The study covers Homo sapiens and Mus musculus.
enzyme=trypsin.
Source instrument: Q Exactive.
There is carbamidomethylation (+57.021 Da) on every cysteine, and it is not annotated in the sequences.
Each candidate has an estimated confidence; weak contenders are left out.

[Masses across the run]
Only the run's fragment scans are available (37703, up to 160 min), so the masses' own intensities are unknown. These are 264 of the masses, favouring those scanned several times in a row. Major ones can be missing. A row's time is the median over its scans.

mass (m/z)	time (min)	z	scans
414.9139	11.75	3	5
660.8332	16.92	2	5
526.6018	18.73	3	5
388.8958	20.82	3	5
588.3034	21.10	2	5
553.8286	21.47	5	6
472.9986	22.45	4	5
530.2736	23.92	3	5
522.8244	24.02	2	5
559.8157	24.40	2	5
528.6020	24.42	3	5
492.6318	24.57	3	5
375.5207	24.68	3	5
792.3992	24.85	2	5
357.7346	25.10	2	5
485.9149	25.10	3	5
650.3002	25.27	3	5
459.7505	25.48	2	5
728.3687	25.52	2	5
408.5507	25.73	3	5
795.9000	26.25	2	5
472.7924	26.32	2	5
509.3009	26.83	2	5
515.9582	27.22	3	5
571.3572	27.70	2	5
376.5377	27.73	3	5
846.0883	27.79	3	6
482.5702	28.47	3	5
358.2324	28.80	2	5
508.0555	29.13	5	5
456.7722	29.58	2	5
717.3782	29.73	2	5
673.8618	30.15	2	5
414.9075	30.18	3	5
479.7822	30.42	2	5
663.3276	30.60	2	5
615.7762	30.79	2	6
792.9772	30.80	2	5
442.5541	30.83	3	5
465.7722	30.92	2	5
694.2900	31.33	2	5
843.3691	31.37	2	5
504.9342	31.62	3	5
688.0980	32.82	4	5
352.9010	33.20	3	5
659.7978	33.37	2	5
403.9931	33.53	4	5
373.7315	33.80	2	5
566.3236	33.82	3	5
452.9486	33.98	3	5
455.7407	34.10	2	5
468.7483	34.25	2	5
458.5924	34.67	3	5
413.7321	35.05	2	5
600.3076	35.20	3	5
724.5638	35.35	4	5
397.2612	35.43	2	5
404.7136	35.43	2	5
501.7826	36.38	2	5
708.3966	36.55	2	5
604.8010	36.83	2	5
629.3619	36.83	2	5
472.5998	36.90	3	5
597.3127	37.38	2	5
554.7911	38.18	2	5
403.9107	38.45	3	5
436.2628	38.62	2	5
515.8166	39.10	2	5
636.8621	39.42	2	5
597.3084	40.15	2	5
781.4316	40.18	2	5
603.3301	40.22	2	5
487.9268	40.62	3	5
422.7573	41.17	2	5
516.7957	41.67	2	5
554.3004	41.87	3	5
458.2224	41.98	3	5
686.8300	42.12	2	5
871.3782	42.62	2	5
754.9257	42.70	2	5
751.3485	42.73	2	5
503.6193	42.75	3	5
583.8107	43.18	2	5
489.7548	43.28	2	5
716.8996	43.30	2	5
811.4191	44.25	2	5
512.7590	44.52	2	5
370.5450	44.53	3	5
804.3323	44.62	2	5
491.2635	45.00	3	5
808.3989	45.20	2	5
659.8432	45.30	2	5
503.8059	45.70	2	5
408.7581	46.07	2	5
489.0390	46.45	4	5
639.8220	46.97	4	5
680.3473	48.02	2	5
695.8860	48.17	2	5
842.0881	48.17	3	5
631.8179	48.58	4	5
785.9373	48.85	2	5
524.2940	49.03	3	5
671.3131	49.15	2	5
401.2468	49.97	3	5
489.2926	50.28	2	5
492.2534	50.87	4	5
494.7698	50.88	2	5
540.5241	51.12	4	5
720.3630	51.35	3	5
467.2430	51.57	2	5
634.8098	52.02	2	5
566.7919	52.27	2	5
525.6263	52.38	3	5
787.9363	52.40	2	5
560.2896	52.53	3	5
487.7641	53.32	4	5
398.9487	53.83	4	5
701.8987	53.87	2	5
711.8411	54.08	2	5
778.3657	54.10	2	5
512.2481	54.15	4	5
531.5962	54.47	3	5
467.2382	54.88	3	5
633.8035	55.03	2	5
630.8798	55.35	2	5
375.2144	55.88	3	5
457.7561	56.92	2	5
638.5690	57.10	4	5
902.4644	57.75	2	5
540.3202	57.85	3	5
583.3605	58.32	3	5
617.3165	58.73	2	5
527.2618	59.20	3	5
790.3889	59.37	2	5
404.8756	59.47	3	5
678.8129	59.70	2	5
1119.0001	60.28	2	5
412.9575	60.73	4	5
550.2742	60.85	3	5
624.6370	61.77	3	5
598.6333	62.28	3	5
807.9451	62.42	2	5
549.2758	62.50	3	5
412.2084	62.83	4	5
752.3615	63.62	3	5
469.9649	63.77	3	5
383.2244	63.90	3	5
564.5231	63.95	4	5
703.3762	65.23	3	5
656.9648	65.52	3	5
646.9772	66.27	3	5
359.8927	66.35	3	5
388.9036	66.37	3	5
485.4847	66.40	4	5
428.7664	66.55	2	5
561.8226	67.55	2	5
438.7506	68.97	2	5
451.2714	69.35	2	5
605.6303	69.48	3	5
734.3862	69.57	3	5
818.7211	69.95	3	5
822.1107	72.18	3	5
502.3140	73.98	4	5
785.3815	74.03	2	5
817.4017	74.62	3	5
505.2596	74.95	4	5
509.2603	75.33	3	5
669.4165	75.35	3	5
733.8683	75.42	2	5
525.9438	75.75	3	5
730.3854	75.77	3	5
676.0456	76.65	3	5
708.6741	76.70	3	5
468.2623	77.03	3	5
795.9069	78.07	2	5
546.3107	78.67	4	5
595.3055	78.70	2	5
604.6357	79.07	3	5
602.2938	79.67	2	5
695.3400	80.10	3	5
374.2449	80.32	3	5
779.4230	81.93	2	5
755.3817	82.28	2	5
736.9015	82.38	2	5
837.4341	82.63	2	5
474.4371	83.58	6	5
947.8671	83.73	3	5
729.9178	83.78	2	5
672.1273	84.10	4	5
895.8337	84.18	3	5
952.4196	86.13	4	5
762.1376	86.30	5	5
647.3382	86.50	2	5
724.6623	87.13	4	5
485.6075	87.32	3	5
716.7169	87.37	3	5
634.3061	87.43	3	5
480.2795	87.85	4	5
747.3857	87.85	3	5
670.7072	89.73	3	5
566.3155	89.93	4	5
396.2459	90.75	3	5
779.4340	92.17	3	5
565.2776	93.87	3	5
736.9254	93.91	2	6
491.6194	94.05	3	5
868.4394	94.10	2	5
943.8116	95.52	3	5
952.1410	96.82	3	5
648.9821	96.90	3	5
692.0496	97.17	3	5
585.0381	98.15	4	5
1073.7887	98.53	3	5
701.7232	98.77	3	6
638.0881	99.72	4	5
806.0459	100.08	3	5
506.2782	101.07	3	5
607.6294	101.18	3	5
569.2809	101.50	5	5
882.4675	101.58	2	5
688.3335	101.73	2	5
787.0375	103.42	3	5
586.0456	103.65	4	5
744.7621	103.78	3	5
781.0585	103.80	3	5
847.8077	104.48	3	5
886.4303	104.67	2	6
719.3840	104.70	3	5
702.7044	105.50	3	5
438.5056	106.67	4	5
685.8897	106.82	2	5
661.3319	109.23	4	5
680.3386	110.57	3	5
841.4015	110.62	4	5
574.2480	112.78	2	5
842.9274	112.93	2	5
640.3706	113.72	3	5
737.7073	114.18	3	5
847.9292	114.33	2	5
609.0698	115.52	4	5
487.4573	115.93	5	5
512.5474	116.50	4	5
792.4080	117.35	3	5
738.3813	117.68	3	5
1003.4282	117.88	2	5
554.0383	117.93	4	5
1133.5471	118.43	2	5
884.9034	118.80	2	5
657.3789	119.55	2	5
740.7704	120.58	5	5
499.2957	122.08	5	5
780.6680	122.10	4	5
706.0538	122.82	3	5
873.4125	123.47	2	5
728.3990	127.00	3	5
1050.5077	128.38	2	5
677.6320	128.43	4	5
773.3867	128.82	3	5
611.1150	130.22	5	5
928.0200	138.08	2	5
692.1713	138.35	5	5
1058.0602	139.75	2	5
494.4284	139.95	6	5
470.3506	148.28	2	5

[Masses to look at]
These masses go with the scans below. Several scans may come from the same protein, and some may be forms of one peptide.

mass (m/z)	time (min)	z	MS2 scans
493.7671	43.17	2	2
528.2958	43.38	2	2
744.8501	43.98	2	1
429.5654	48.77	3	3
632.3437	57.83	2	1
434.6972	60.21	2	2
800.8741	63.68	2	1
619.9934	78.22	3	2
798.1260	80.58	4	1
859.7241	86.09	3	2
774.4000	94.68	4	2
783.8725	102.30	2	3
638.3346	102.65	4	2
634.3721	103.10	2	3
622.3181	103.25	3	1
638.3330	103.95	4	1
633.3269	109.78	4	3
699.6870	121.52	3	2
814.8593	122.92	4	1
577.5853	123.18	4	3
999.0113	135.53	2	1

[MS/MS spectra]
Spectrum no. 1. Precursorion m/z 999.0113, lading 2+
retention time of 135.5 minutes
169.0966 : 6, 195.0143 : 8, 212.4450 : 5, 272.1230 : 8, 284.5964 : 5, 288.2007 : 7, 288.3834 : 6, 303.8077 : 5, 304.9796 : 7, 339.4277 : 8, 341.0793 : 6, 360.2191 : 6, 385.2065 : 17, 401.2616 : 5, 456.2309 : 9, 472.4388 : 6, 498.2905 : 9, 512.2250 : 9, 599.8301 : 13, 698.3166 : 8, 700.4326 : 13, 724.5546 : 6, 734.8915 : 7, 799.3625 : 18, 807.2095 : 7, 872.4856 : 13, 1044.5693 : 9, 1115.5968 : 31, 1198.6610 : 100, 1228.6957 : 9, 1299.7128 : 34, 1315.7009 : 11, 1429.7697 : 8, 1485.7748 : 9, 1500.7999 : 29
Peak identities: y9 (1044.5693), y11 +PG (1198.6610), y11^2 (599.8301), y12 +T (1299.7128), y13 +W (1485.7748), b5 (512.2250), b6 +W (698.3166), b7 +T (799.3625), y13-NH3^2 (734.8915), PA internal (169.0966), PSLLS internal (498.2905)
Proposed peptide: LDDPAWTPGPSLLSLQMR (60%); else other (40%)
Protein: DNA polymerase subunit gamma-1 (POLG, P54098), if the peptide is right

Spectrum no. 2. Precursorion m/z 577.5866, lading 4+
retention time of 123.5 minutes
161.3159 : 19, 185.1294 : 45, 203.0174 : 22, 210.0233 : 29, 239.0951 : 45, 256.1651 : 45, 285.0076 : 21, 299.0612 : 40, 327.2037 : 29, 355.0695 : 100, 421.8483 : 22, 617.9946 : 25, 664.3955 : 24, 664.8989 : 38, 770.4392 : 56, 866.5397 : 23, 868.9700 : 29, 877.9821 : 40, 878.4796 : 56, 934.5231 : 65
Peak identities: y10^2 (664.3955), y12^2 +PD (770.4392), y14^2 +NT (877.9821), y15^2 +L (934.5231), b2 +IA (185.1294), b3 +A (256.1651), b4 +A (327.2037), y14-H2O^2 (868.9700), y10^2+i (664.8989), y14^2+i (878.4796)
Proposed peptide: IAAAILNTPDLRKQWLQEVK (90%)
Protein: Aspartate aminotransferase, mitochondrial (GOT2, P00505)

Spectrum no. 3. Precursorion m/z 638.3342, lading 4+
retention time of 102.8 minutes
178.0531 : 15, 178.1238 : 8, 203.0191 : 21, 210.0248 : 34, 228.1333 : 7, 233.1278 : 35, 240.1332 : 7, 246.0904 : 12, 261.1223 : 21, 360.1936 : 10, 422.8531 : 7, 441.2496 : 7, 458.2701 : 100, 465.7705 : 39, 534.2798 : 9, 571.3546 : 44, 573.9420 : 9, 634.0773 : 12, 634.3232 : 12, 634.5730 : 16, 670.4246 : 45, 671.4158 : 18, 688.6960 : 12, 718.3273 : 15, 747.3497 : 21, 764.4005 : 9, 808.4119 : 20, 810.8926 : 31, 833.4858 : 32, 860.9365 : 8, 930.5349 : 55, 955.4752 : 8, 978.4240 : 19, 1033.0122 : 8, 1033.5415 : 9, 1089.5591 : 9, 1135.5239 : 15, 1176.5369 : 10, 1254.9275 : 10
Peak identities: y4 (458.2701), y5 +L (571.3546), y6 +V (670.4246), y7 +Y (833.4858), y8 +P (930.5349), y8^2 (465.7705), y19^3 (688.6960), y21^3 +NL (764.4005), b13^2 (718.3273), b15^2 +GK (810.8926), y4-NH3 (441.2496), precursor-NH3^4 (634.0773), NL internal (228.1333), PY-CO internal (233.1278), MN internal (246.0904), PY internal (261.1223), PYV internal (360.1936), precursor-NH3^4+i (634.3232), precursor-NH3^4+2i (634.5730)
Proposed peptide: KMNLGVGAYRDDN[Deamidated]GKPYVLPSVR (70%); else KMN[Deamidated]LGVGAYRDDNGKPYVLPSVR (15%); else other (15%)
Positional isomers that this scan does not fully resolve.
Protein: Aspartate aminotransferase, mitochondrial (GOT2, P00505)

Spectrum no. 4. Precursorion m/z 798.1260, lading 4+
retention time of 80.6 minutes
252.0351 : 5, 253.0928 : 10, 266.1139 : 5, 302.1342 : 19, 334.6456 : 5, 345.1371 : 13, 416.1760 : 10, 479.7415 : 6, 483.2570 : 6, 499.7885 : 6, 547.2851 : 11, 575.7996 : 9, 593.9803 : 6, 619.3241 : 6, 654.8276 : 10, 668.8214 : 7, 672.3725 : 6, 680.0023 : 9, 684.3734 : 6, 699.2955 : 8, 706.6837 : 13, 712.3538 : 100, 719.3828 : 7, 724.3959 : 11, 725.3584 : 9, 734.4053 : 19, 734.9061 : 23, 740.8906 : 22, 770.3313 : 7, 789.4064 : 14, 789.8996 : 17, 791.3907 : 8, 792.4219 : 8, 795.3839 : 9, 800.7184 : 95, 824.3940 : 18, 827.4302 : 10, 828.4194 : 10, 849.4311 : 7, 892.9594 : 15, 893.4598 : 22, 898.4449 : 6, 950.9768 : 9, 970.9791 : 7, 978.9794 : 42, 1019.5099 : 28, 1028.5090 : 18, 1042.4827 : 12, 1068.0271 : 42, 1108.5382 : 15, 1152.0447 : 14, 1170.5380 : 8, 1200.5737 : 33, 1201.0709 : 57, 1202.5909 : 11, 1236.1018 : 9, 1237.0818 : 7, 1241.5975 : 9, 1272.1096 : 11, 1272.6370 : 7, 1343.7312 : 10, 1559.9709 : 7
Peak identities: y10^2 (499.7885), y14^2 (734.4053), y16^2 +AD (827.4302), y17^2 +M (892.9594), y19^2 +GD (978.9794), y20^2 +V (1028.5090), y21^2 +C (1108.5382), y22^2 +S (1152.0447), y23^2 +P (1200.5737), y23^3 (800.7184), y24^2 +A (1236.1018), y24^3 (824.3940), b3 +SQE (345.1371), b4 +A (416.1760), y20-H2O^2 (1019.5099), b7-H2O (699.2955), b8-H2O (770.3313), EAT internal (302.1342), y14^2+i (734.9061), y17^2+i (893.4598), y23^2+i (1201.0709)
Proposed peptide: SQEATEAAPSCVGDMADTPRDAGLKQAPASR picked at isotope +2 (90%)
Protein: Septin-9 (SEPTIN9, Q9UHD8)

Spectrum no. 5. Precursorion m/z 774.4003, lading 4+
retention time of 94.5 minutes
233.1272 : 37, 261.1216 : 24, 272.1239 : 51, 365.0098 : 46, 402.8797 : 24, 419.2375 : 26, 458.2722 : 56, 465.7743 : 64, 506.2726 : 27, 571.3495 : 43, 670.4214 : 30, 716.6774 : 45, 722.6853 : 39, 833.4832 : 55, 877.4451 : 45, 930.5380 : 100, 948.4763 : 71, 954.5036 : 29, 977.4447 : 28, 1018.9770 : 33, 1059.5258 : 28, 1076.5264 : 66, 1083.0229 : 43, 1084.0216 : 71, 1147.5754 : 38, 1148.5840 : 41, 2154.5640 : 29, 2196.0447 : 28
Peak identities: y4 (458.2722), y5 +L (571.3495), y6 +V (670.4214), y7 +Y (833.4832), y8 +P (930.5380), y8^2 (465.7743), b19^2 (1018.9770), b20^2 +K (1083.0229)
Proposed peptide: DTNSKKMNLGVGAYRDDNGKPYVLPSVR (60%); else other (40%)
Protein: Aspartate aminotransferase, mitochondrial (GOT2, P00505), if the peptide is right

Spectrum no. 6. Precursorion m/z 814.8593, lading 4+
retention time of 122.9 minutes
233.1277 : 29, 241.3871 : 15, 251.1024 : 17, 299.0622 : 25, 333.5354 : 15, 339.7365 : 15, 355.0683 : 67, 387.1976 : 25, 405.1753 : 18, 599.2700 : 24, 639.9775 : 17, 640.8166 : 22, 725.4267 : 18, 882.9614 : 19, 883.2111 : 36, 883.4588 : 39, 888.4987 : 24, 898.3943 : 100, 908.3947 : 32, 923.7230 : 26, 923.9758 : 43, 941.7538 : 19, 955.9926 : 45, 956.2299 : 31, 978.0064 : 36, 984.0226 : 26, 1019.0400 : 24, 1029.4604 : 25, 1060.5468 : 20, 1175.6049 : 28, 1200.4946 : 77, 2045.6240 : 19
Peak identities: none
Proposed peptide: unidentified

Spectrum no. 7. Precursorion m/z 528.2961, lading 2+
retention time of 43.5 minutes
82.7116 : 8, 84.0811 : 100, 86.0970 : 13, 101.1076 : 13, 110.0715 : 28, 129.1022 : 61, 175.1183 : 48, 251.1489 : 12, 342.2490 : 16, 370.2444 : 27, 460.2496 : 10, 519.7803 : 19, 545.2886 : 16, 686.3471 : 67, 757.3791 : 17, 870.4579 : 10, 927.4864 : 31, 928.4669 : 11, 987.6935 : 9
Peak identities: y1 +R (175.1183), y4 +VAD (460.2496), y6 +PE (686.3471), y7 +A (757.3791), y8 +L (870.4579), y9 +G (927.4864), b4 (370.2444), a1 (101.1076), a4 (342.2490), precursor-NH3^2 (519.7803), immonium K-NH3 (84.0811), immonium L/I (86.0970)
Proposed peptide: KGLAPEVADR (99%)
Protein: Histidine--tRNA ligase, mitochondrial (HARS2, P49590) (or a close relative)

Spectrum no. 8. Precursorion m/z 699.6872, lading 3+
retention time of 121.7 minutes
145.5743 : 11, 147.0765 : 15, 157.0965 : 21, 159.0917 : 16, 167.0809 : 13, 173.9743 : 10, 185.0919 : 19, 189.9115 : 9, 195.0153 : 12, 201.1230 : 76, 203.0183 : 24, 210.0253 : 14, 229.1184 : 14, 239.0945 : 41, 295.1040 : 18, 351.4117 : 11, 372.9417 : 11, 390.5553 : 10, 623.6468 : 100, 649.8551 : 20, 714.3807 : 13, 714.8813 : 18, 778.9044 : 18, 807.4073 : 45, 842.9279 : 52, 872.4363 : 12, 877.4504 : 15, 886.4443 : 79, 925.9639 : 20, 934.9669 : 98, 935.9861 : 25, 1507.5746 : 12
Peak identities: y11^2 (649.8551), y12^2 +E (714.3807), y13^2 +E (778.9044), y14^2 +G (807.4073), y15^2 +A (842.9279), y16^2 +S (886.4443), y17^2 +P (934.9669), y17^3 (623.6468), b2 +DL (229.1184), y16-H2O^2 (877.4504), y17-H2O^2 (925.9639), a2 (201.1230), PS-CO internal (157.0965), PS-H2O internal (167.0809), PS internal (185.0919), y12^2+i (714.8813)
Proposed peptide: DLPSAGEEILEVESEPRAR (90%)
Protein: Translation initiation factor IF-2, mitochondrial (MTIF2, P46199)

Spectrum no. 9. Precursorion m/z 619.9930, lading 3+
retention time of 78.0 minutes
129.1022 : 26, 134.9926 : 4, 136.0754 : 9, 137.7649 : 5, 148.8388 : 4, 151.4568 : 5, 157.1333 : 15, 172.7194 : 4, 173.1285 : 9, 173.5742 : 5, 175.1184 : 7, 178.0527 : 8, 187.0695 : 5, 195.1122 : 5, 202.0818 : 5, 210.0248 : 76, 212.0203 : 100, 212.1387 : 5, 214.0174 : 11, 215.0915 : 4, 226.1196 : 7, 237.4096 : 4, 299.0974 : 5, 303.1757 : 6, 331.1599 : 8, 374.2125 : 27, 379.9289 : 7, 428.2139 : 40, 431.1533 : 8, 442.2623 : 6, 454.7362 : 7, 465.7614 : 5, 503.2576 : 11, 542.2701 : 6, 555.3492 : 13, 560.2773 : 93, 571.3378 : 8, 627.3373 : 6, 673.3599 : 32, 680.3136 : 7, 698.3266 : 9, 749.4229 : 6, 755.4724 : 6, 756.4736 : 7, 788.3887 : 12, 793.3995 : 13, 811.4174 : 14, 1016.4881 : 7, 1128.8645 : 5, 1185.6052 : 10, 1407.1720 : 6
Peak identities: none
Proposed peptide: unknown

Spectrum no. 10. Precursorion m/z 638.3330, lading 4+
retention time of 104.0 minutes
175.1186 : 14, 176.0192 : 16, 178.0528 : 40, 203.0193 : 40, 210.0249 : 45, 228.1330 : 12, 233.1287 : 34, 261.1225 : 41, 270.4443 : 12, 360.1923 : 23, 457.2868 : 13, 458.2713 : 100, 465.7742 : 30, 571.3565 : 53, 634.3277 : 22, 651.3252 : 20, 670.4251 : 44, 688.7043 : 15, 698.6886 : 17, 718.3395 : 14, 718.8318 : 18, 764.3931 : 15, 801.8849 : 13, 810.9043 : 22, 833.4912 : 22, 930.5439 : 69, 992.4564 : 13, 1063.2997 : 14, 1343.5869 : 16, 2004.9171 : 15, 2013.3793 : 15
Peak identities: y1 +R (175.1186), y4 +PSV (458.2713), y5 +L (571.3565), y6 +V (670.4251), y7 +Y (833.4912), y8 +P (930.5439), y8^2 (465.7742), y21^3 (764.3931), b13^2 (718.3395), b15^2 +GK (810.9043), b15-H2O^2 (801.8849), NL internal (228.1330), PY-CO internal (233.1287), PY internal (261.1225), PYV internal (360.1923)
Proposed peptide: KMNLGVGAYRDDN[Deamidated]GKPYVLPSVR (70%); else KMN[Deamidated]LGVGAYRDDNGKPYVLPSVR (15%); else other (15%)
Positional isomers that this scan does not fully resolve.
Protein: Aspartate aminotransferase, mitochondrial (GOT2, P00505)

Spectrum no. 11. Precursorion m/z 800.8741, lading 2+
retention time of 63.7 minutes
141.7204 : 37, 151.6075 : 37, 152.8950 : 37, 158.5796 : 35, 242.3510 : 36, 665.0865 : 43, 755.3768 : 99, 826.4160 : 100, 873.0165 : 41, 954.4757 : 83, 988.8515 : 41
Peak identities: y9 (755.3768), y10 +A (826.4160), y11 +Q (954.4757)
Proposed peptide: MEDGTLQAGPGGASGPR (60%); else other (40%)
Protein: DNA polymerase subunit gamma-1 (POLG, P54098), if the peptide is right

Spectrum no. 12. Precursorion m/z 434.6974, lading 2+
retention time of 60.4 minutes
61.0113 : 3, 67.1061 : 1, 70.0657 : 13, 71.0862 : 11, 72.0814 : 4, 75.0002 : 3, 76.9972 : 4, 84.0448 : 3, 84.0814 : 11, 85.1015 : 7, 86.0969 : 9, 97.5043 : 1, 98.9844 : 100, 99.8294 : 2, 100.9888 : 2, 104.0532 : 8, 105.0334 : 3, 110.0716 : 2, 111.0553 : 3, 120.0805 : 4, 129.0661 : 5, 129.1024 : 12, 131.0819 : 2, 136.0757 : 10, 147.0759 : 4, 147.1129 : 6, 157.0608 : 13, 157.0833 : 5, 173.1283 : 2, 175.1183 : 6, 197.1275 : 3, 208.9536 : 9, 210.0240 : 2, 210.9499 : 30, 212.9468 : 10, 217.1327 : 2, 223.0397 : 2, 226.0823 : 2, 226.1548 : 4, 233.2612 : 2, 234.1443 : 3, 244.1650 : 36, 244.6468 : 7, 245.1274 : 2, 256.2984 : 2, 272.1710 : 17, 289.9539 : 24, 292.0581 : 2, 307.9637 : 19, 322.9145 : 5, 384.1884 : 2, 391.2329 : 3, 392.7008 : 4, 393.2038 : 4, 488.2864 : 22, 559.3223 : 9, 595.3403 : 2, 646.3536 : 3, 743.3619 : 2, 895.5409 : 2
Peak identities: none
Proposed peptide: none found

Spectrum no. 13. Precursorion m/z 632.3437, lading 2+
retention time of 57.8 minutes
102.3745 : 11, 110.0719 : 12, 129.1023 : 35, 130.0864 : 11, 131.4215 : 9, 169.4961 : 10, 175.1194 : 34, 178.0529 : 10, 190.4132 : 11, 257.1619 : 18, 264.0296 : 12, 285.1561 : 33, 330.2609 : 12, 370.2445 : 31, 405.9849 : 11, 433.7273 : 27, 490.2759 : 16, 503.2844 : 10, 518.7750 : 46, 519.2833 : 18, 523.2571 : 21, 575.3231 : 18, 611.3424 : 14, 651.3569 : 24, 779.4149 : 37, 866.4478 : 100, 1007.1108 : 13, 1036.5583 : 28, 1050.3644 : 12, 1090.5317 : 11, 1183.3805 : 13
Peak identities: y1 +R (175.1194), y4 +ANY (523.2571), y5 +K (651.3569), y7 +GA (779.4149), y8 +S (866.4478), y8^2 (433.7273), y10 +GL (1036.5583), y10^2 (518.7750), y11^2 +L (575.3231), b4 (285.1561), a4 (257.1619)
Proposed peptide: GGLGLSGAKANYR (99%)
Protein: Cytochrome b-c1 complex subunit 2, mitochondrial (UQCRC2, P22695)

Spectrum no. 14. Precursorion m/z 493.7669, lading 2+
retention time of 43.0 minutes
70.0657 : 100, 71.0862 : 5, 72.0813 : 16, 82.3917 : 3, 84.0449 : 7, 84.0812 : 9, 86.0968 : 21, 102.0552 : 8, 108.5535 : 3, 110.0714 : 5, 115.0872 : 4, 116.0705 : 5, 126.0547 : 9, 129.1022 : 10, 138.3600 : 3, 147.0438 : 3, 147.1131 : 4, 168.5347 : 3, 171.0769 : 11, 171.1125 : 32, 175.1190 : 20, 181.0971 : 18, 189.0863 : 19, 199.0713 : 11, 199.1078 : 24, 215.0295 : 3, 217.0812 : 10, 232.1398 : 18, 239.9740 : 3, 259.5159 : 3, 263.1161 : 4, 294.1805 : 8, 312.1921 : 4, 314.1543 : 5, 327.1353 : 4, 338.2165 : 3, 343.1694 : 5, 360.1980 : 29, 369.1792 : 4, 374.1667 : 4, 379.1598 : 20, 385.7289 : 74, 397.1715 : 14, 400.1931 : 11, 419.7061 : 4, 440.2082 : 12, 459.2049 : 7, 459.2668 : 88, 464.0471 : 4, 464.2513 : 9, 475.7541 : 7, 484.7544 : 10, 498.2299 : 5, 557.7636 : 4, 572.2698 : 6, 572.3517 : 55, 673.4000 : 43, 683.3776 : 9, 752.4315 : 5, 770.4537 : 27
Peak identities: y1 +R (175.1190), y2 +G (232.1398), y3 +Q (360.1980), y4 +V (459.2668), y5 +I (572.3517), y6 +T (673.4000), y7 +P (770.4537), y7^2 (385.7289), b2 +ES (217.0812), y3-NH3 (343.1694), b2-H2O (199.0713), b4-H2O (397.1715), a1 (102.0552), a2 (189.0863), PT-CO internal (171.1125), PT-H2O internal (181.0971), PT internal (199.1078), PTI-H2O internal (294.1805), PTI internal (312.1921), immonium P (70.0657), immonium V (72.0813), immonium E-H2O (84.0449), immonium L/I (86.0968)
Proposed peptide: ESPTIVQGR (99%)
Protein: Histidine--tRNA ligase, mitochondrial (HARS2, P49590)

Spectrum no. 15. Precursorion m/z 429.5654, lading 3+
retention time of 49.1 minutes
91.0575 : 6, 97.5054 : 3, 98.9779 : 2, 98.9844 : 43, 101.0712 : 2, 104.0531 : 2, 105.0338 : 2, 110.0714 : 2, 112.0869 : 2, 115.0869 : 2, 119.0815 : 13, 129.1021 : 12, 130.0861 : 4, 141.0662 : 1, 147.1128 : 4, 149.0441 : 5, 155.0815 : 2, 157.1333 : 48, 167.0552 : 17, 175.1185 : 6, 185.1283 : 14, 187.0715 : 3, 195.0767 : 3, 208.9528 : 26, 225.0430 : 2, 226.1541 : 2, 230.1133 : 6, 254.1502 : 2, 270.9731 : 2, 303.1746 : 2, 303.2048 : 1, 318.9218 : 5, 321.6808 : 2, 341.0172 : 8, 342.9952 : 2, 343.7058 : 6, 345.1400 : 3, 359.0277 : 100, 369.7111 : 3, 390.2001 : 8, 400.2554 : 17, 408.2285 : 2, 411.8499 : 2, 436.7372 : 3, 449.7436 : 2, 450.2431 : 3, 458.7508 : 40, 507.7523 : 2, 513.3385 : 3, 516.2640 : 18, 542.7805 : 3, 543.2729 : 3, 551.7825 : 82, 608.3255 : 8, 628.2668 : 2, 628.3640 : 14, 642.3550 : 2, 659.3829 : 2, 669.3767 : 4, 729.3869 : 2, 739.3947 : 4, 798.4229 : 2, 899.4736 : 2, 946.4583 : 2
Peak identities: y1 +R (175.1185), y2 +Q (303.1746), y5^2 +NLR (343.7058), y6^2 +E (408.2285), y7^2 +T (458.7508), y8^2 +D (516.2640), y9^2 +A (551.7825), y10^2 +L (608.3255), b2 +AL (185.1283), y5-NH3 (669.3767), y6-NH3 (798.4229), y7-NH3 (899.4736), y7-H2O^2 (449.7436), y8-NH3^2 (507.7523), y9-H2O^2 (542.7805), y9-NH3^2 (543.2729), a2 (157.1333), AD internal (187.0715), TEN internal (345.1400), immonium Q (101.0712), immonium R-NH3 (112.0869)
Proposed peptide: ALADTENLRQR (99%)
Protein: GrpE protein homolog 1, mitochondrial (GRPEL1, Q9HAV7)

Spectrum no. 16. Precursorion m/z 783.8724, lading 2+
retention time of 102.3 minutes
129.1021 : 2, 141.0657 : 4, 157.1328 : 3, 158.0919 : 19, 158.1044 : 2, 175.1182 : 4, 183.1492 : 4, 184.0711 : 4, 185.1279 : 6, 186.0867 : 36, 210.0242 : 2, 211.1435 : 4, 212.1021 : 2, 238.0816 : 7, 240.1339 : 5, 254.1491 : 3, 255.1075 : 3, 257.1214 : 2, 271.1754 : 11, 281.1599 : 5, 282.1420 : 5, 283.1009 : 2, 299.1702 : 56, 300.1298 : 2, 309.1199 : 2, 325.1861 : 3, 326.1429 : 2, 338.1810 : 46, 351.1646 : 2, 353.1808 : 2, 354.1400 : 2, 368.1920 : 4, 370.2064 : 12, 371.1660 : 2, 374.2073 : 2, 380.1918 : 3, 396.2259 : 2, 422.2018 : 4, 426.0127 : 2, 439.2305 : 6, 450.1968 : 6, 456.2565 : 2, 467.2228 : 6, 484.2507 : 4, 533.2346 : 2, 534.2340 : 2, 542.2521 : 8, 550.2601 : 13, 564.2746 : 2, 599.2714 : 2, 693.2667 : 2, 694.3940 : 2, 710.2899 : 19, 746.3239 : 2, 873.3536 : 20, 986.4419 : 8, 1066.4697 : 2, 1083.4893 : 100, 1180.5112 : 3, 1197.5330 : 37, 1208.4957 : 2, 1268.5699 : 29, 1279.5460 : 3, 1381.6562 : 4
Peak identities: y1 +R (175.1182), y2 +Y (338.1810), y4 +PD (550.2601), y5 +C (710.2899), y6 +Y (873.3536), y7 +L (986.4419), y8 +P (1083.4893), y8^2 (542.2521), y9 +N (1197.5330), y9^2 (599.2714), y10 +A (1268.5699), y11 +L (1381.6562), b2 +NA (186.0867), b3 +L (299.1702), b4 +A (370.2064), b5 +N (484.2507), y4-NH3 (533.2346), y5-NH3 (693.2667), y8-NH3 (1066.4697), y9-NH3 (1180.5112), b3-H2O (281.1599), b3-NH3 (282.1420), b4-NH3 (353.1808), b5-NH3 (467.2228), b6-NH3 (564.2746), a2 (158.0919), a3 (271.1754), a5 (456.2565), AL-CO internal (157.1328), PL-CO internal (183.1492), AL internal (185.1279), PL internal (211.1435), NP internal (212.1021), NPL internal (325.1861), PLY internal (374.2073), LANP internal (396.2259), PLYC internal (534.2340)
Proposed peptide: NALANPLYCPDYR (99%)
Protein: Cytochrome b-c1 complex subunit 2, mitochondrial (UQCRC2, P22695)

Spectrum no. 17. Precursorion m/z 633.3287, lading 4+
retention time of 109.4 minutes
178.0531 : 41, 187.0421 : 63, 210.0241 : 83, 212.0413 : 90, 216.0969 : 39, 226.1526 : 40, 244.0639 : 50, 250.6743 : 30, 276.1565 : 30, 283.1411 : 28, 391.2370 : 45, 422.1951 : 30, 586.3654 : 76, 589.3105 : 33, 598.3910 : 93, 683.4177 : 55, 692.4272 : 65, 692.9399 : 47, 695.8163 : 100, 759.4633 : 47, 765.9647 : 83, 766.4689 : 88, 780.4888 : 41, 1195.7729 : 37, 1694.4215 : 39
Peak identities: none
Proposed peptide: not identified

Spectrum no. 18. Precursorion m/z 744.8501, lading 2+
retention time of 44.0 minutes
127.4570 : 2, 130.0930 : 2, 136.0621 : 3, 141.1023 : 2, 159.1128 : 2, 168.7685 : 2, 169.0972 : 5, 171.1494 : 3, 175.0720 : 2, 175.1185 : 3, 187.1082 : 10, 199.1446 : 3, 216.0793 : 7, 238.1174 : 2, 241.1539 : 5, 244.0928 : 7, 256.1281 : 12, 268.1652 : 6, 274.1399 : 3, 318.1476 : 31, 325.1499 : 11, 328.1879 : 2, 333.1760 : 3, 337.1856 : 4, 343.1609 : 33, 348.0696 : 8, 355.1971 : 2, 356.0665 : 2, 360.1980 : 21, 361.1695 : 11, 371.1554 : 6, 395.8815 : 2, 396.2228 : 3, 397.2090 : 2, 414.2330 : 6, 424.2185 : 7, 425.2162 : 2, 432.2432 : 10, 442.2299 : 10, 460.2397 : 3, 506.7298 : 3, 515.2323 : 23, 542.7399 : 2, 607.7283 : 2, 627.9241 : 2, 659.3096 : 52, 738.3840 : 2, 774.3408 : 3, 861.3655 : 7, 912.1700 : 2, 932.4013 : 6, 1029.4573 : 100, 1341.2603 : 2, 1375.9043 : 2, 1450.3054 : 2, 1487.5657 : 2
Peak identities: y1 +R (175.1185), y3 +GQ (360.1980), y6 +PSD (659.3096), y7 +D (774.3408), y8 +S (861.3655), y9 +A (932.4013), y10 +P (1029.4573), y10^2 (515.2323), b2 +VS (187.1082), b3 +S (274.1399), b4 +S (361.1695), b5 +V (460.2397), b2-H2O (169.0972), b3-H2O (256.1281), b4-H2O (343.1609), b5-H2O (442.2299), a2 (159.1128), a4 (333.1760), a5 (432.2432), SS internal (175.0720), VPA internal (268.1652), SVPA internal (355.1971), PASD internal (371.1554)
Proposed peptide: VSSSVPASDPSDGQR (99%)
Protein: DNA polymerase subunit gamma-1 (POLG, P54098)

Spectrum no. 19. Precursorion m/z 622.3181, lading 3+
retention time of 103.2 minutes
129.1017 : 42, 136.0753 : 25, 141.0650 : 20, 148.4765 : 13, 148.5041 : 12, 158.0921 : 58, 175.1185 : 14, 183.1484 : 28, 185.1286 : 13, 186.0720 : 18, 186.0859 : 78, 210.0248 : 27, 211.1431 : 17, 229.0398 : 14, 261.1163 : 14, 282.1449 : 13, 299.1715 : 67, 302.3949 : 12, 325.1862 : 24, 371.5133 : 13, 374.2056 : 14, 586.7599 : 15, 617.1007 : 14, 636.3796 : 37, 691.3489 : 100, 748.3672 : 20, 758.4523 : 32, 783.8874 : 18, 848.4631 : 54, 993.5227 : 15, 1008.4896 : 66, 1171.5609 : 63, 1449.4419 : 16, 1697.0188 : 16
Compared with scan 16, this peptide measures about 298.20 Da heavier. Recurring here: scan 16's b2 and b3. Shifted by that mass, divided by the ion's charge: scan 16's y2 to 636.3796 (y5 here), y4 to 848.4631 (y7 here), y5 to 1008.4896 (y8 here), y6 to 1171.5609 (y9 here), y8^2 to 691.3489 (y11^2 here).
Peak identities: y5 (636.3796), y7 +PD (848.4631), y8 +C (1008.4896), y9 +Y (1171.5609), y11^2 +PL (691.3489), y12^2 +N (748.3672), y13^2 +A (783.8874), b2 +NA (186.0859), b3 +L (299.1715), y1-H2O (129.1017), b3-NH3 (282.1449), a2 (158.0921), PL-CO internal (183.1484), AL internal (185.1286), PL internal (211.1431), NPL internal (325.1862), PLY internal (374.2056), immonium Y (136.0753)
Proposed peptide: NALANPLYCPDYRIGK (99%)
Protein: Cytochrome b-c1 complex subunit 2, mitochondrial (UQCRC2, P22695)

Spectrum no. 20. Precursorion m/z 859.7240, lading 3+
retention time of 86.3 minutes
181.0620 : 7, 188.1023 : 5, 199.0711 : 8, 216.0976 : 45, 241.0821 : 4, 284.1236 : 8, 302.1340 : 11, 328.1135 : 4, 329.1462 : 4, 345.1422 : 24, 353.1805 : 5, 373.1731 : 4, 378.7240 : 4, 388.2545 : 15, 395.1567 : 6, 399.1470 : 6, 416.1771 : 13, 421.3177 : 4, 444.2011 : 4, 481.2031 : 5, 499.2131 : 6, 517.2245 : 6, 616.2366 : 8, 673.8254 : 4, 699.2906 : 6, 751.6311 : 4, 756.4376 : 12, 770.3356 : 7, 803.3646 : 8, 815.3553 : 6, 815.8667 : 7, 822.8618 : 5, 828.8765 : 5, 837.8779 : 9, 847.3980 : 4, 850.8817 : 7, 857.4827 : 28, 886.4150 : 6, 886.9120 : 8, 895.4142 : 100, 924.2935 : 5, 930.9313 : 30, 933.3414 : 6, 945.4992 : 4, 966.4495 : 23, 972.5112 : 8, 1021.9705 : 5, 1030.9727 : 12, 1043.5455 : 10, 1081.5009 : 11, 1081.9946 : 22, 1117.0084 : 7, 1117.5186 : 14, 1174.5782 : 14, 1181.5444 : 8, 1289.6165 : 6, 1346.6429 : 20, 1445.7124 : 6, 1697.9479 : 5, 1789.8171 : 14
Peak identities: y4 (388.2545), y7 +PRD (756.4376), y7^2 (378.7240), y8 +T (857.4827), y9 +D (972.5112), y10 +A (1043.5455), y11 +M (1174.5782), y12 +D (1289.6165), y13 +G (1346.6429), y13^2 (673.8254), y14 +V (1445.7124), y15^2 +C (803.3646), y17 +PS (1789.8171), y17^2 (895.4142), y18^2 +A (930.9313), y19^2 +A (966.4495), y20^2 +E (1030.9727), y21^2 +T (1081.5009), y22^2 +A (1117.0084), y23^2 +E (1181.5444), b2 +SQ (216.0976), b3 +E (345.1422), b4 +A (416.1771), b5 +T (517.2245), y16-H2O^2 (837.8779), y17-H2O^2 (886.4150), y17-NH3^2 (886.9120), y20-H2O^2 (1021.9705), b2-NH3 (199.0711), b3-NH3 (328.1135), b4-NH3 (399.1470), b5-H2O (499.2131), b7-H2O (699.2906), b8-H2O (770.3356), a2 (188.1023), EAT-H2O internal (284.1236), EAT internal (302.1340), QEA internal (329.1462), ATEA internal (373.1731), PSCVGD internal (616.2366), y21^2+i (1081.9946), y22^2+i (1117.5186)
Proposed peptide: SQEATEAAPSCVGDMADTPRDAGLK (99%)
Protein: Septin-9 (SEPTIN9, Q9UHD8)

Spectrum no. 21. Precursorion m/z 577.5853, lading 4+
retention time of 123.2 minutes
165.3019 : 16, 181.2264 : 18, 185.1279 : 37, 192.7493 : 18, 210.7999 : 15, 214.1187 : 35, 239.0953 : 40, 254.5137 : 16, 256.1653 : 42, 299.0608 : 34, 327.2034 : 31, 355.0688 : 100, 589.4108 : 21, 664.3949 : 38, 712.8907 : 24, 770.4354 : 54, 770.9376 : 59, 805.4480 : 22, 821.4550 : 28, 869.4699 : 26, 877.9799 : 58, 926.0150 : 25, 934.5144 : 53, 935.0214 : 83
Same precursor as scan 2 and at about the same time. Shared peaks include that scan's b2, b3, b4, y10^2, y12^2, y14^2 and y15^2.
Peak identities: y10^2 (664.3949), y12^2 +PD (770.4354), y14^2 +NT (877.9799), y15^2 +L (934.5144), b2 +IA (185.1279), b3 +A (256.1653), b4 +A (327.2034), y14-NH3^2 (869.4699), y15-NH3^2 (926.0150), AAA internal (214.1187), y12^2+i (770.9376), y15^2+i (935.0214)
Proposed peptide: IAAAILNTPDLRKQWLQEVK (90%)
Protein: Aspartate aminotransferase, mitochondrial (GOT2, P00505)

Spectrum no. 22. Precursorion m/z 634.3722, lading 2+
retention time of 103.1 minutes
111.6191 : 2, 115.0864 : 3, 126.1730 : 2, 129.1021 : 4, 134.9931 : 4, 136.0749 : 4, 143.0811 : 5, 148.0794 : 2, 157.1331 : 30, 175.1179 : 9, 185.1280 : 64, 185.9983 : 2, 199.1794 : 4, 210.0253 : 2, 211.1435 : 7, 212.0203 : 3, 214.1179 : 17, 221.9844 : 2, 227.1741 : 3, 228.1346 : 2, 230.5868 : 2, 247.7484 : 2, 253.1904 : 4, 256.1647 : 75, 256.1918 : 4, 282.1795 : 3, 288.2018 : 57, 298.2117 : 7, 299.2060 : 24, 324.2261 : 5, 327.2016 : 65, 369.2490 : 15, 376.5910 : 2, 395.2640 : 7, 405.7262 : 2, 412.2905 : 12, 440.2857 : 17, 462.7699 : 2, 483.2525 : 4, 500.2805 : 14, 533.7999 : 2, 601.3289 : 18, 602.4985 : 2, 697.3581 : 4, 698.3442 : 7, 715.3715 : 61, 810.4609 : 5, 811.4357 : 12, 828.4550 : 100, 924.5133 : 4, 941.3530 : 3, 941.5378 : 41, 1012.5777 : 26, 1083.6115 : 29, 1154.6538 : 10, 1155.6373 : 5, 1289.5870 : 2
Compared with scan 21, this peptide measures about 1039.58 Da lighter. Shared peaks include scan 21's b2, b3 and b4.
Peak identities: y1 +R (175.1179), y2 +L (288.2018), y4 +PD (500.2805), y5 +T (601.3289), y6 +N (715.3715), y7 +L (828.4550), y8 +I (941.5378), y9 +A (1012.5777), y10 +A (1083.6115), y11 +A (1154.6538), b2 +IA (185.1280), b3 +A (256.1647), b4 +A (327.2016), b5 +I (440.2857), y4-NH3 (483.2525), y6-H2O (697.3581), y6-NH3 (698.3442), y7-NH3 (811.4357), y7-H2O^2 (405.7262), y8-NH3 (924.5133), y10-NH3^2 (533.7999), a2 (157.1331), a4 (299.2060), a5 (412.2905), AA-CO internal (115.0864), AA internal (143.0811), IL-CO internal (199.1794), AAA internal (214.1179), IL internal (227.1741), LN internal (228.1346), AIL internal (298.2117), AAIL internal (369.2490)
Proposed peptide: IAAAILNTPDLR (99%)
Protein: Aspartate aminotransferase, mitochondrial (GOT2, P00505)

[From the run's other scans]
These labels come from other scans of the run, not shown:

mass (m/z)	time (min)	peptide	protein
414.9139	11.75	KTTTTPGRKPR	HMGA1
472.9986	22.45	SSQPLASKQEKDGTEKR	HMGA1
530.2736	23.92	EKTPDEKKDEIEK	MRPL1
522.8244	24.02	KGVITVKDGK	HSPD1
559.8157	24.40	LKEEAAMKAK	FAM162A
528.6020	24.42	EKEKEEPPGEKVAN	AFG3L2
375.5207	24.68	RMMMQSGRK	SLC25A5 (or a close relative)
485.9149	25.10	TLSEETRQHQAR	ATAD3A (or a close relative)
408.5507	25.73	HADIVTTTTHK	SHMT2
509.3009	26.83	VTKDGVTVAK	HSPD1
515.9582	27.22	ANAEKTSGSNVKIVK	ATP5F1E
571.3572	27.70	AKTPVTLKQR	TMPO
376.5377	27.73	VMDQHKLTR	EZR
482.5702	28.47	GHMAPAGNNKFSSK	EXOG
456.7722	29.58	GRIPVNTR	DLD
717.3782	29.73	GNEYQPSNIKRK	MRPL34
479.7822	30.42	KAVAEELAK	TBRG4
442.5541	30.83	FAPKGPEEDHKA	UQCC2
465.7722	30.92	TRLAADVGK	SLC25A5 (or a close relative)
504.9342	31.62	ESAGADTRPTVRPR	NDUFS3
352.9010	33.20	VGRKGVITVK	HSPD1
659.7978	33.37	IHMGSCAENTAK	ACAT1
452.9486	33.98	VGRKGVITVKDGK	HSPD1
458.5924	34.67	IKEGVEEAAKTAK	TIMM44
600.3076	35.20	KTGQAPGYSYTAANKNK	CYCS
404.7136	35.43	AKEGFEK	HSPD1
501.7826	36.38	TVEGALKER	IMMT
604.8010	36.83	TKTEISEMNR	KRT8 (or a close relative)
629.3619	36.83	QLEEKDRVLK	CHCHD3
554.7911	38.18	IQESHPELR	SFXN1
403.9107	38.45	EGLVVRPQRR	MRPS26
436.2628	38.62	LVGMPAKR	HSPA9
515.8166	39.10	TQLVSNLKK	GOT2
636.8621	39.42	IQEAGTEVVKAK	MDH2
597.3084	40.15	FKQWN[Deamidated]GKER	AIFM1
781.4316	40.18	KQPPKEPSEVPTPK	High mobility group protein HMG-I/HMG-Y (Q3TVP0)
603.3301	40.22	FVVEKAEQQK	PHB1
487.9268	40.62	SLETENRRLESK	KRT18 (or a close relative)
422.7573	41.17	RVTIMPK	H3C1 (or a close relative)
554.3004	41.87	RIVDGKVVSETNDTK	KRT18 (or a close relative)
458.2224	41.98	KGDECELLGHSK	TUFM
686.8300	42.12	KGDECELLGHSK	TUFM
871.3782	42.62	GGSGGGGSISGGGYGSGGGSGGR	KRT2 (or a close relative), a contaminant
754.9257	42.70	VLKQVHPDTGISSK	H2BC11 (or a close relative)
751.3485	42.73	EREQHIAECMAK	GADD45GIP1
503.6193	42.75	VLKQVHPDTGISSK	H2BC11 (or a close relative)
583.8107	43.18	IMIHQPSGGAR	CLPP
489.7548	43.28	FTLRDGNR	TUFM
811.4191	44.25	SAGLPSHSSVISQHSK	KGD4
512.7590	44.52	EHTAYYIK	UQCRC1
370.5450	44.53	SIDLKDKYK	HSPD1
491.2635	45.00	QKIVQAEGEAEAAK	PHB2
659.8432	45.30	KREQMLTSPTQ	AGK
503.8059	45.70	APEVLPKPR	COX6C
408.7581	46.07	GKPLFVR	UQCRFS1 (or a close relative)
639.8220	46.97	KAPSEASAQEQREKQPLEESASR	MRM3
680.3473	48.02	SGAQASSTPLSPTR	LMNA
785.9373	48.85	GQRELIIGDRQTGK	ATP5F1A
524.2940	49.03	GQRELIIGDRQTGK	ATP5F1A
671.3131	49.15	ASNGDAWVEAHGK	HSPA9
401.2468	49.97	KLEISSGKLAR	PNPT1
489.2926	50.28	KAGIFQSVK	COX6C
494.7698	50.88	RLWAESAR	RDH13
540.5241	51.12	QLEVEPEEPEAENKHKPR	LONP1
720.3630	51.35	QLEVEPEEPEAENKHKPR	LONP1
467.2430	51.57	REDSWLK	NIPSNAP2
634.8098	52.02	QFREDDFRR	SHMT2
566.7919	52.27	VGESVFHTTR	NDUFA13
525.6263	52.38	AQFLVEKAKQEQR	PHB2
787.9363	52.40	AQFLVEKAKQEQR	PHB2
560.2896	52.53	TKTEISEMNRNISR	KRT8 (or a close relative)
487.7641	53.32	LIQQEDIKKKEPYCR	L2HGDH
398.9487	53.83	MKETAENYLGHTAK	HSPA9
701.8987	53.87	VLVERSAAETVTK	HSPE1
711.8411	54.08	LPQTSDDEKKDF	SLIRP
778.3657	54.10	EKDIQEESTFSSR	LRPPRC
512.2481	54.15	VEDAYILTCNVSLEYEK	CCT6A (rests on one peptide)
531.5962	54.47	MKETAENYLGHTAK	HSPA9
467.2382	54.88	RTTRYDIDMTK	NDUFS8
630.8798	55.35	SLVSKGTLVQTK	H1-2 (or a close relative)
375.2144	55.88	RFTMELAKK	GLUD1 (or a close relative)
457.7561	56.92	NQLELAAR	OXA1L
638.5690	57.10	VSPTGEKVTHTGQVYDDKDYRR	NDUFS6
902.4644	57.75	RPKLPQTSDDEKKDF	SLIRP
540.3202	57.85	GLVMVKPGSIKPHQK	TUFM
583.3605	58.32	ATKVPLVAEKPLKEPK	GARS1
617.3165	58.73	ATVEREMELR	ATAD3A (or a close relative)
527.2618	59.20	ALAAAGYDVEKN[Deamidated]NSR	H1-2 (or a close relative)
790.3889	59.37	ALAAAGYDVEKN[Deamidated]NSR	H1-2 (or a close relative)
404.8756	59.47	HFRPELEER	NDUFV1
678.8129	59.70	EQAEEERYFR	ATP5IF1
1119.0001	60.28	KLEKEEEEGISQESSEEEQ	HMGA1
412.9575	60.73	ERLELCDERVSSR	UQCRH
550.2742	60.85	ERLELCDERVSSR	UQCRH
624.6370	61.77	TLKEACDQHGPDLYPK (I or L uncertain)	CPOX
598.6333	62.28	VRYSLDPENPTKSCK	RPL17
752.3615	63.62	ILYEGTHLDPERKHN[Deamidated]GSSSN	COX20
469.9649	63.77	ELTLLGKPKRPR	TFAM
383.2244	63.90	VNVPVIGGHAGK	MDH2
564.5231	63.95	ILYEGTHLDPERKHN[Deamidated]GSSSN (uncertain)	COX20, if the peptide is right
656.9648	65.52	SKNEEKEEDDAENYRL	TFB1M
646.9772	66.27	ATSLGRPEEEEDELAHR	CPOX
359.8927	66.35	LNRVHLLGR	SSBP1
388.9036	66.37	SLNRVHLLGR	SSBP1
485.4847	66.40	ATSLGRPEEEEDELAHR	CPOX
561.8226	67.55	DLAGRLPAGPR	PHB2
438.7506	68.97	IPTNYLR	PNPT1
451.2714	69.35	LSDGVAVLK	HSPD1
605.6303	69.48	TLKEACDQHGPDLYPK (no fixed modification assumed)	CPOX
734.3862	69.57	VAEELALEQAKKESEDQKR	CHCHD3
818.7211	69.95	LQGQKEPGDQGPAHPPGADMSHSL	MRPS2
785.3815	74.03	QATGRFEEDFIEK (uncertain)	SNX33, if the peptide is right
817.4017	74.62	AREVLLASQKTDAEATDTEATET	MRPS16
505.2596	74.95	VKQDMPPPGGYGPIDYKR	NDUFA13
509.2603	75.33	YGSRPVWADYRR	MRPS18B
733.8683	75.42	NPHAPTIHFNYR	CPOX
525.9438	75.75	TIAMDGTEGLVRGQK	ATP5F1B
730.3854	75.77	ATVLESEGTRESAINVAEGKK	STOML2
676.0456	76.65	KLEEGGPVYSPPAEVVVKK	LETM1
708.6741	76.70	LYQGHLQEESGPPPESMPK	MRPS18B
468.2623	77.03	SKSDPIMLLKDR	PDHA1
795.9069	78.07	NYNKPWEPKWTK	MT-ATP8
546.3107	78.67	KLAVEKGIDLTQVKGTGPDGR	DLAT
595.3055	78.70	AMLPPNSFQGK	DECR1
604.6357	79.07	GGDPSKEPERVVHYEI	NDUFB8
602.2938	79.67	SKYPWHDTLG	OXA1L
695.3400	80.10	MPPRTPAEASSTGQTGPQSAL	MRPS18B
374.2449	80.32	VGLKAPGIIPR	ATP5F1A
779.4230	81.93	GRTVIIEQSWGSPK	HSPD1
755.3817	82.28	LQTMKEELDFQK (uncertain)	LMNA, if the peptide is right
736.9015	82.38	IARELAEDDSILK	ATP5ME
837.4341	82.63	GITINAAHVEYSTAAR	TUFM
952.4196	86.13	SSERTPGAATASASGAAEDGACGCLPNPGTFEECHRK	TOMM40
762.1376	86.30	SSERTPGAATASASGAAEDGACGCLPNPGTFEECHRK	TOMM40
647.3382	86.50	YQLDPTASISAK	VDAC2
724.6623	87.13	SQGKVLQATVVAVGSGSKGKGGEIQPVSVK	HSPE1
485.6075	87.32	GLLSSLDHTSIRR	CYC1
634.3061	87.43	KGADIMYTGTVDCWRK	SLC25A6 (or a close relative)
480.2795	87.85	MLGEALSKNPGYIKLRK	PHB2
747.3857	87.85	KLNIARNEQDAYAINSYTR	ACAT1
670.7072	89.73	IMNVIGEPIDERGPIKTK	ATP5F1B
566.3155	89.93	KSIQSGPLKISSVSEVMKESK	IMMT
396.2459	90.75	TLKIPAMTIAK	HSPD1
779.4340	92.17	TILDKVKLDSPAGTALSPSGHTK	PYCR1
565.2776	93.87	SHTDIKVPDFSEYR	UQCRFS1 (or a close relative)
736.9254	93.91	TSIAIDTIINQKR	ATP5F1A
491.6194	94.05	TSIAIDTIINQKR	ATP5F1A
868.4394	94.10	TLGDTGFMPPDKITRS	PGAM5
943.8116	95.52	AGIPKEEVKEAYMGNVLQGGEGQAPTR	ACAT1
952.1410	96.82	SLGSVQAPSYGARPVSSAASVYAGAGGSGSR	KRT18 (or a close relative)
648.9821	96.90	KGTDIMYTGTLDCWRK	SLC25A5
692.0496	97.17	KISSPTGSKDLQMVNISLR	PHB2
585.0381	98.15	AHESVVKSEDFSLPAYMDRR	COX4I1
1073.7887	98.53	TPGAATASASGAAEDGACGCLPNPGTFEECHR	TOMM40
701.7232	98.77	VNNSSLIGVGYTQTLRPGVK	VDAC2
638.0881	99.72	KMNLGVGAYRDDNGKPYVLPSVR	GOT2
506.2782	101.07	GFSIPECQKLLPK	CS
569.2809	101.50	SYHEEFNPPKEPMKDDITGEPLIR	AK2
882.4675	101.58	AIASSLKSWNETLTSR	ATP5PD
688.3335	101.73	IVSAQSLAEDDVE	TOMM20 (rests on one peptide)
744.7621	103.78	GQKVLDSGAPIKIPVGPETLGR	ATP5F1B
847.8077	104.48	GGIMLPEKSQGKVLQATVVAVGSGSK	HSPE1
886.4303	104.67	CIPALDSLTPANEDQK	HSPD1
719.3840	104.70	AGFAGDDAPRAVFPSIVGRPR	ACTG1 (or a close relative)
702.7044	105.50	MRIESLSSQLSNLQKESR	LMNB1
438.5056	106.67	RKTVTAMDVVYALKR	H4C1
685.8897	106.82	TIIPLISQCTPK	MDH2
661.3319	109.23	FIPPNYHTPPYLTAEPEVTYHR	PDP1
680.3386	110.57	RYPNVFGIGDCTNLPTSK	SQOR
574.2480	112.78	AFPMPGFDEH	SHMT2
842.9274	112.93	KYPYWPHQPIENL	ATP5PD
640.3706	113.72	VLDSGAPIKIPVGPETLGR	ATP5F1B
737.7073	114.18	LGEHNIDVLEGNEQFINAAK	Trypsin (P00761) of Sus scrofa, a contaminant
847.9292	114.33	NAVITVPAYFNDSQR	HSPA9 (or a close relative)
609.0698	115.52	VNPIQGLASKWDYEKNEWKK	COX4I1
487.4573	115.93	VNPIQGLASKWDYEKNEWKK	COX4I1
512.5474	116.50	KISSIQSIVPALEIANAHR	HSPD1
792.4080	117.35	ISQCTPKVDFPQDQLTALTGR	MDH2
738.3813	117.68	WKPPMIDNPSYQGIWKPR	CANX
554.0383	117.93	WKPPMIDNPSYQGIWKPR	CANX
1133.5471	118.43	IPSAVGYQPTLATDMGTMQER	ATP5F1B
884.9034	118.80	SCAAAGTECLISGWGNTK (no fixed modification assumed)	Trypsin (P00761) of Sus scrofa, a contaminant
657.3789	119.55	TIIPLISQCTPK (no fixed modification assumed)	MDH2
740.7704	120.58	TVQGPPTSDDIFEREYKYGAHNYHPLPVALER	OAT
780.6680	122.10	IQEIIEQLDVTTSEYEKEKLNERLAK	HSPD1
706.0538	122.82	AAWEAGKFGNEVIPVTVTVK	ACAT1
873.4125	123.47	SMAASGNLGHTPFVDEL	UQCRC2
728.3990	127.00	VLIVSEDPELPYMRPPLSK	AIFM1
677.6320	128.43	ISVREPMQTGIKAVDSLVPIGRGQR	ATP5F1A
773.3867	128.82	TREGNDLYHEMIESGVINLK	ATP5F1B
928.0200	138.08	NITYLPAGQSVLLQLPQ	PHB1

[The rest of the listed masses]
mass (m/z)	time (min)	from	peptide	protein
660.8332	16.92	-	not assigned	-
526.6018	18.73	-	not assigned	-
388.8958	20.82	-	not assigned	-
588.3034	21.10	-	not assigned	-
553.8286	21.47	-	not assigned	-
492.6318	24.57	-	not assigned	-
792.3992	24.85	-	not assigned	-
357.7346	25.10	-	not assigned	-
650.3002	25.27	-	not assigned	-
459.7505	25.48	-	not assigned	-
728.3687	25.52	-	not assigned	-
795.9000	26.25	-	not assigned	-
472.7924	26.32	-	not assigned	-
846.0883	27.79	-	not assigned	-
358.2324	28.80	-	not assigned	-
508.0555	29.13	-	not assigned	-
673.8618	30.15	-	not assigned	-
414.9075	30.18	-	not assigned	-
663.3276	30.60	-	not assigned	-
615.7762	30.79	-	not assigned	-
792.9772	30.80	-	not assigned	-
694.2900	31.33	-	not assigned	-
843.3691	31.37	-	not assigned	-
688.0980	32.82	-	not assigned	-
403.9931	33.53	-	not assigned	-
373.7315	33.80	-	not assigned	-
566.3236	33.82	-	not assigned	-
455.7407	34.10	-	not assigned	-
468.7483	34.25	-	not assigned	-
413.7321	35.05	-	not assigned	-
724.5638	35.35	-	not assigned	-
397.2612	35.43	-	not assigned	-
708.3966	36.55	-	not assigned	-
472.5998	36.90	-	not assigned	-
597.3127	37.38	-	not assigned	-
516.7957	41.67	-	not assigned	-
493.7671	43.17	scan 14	ESPTIVQGR	HARS2
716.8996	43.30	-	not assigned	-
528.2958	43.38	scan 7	KGLAPEVADR	HARS2 (or a close relative)
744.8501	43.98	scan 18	VSSSVPASDPSDGQR	POLG
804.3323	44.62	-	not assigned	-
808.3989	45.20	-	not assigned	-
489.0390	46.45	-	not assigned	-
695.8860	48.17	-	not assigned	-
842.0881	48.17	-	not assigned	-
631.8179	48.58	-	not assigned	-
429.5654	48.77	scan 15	ALADTENLRQR	GRPEL1
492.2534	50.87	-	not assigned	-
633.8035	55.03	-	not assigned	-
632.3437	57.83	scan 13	GGLGLSGAKANYR	UQCRC2
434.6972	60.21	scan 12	not assigned	-
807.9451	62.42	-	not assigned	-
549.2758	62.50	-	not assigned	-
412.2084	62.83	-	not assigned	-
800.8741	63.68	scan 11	MEDGTLQAGPGGASGPR (uncertain)	POLG, if the peptide is right
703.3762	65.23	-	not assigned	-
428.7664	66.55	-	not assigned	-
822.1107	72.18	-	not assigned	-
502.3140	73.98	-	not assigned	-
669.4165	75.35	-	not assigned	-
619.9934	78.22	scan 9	not assigned	-
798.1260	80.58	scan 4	SQEATEAAPSCVGDMADTPRDAGLKQAPASR picked at isotope +2	SEPTIN9
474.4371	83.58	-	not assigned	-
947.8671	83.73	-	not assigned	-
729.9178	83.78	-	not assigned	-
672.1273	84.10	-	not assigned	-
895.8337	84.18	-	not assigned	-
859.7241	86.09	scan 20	SQEATEAAPSCVGDMADTPRDAGLK	SEPTIN9
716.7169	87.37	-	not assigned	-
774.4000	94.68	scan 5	DTNSKKMNLGVGAYRDDNGKPYVLPSVR (uncertain)	GOT2, if the peptide is right
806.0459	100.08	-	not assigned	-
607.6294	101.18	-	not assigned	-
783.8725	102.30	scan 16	NALANPLYCPDYR	UQCRC2
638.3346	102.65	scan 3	KMNLGVGAYRDDN[Deamidated]GKPYVLPSVR (site uncertain)	GOT2
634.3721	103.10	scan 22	IAAAILNTPDLR	GOT2
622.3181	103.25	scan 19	NALANPLYCPDYRIGK	UQCRC2
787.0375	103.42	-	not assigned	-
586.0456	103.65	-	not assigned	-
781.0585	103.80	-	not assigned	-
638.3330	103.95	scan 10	KMNLGVGAYRDDN[Deamidated]GKPYVLPSVR (site uncertain)	GOT2
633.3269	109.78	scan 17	not assigned	-
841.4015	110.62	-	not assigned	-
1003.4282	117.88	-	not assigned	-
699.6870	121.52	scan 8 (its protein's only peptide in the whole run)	DLPSAGEEILEVESEPRAR	MTIF2 (rests on one peptide)
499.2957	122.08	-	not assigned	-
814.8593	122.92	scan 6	not assigned	-
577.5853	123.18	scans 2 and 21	IAAAILNTPDLRKQWLQEVK	GOT2
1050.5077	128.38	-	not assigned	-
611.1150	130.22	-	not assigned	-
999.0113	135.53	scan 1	LDDPAWTPGPSLLSLQMR (uncertain)	POLG, if the peptide is right
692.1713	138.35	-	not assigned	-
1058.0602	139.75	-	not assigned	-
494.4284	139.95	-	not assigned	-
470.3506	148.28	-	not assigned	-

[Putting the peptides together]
- Scans 2, 3, 10, 21 and 22: 3 peptides of Aspartate aminotransferase, mitochondrial (GOT2, P00505). These scans cover residues 59-81 and 326-345 of its 430 residues. Scan 5 may belong here too.
- Scans 4 and 20: 2 peptides of Septin-9 (SEPTIN9, Q9UHD8). These scans cover residues 238-268 of its 586 residues.
- Scans 7 and 14: 2 peptides of Histidine--tRNA ligase, mitochondrial (HARS2, P49590). These scans cover residues 160-168 and 258-267 of its 506 residues. 1 of the peptides could also come from a close relative.
- Scans 13, 16 and 19: 3 peptides of Cytochrome b-c1 complex subunit 2, mitochondrial (UQCRC2, P22695). These scans cover residues 184-199 and 242-254 of its 453 residues.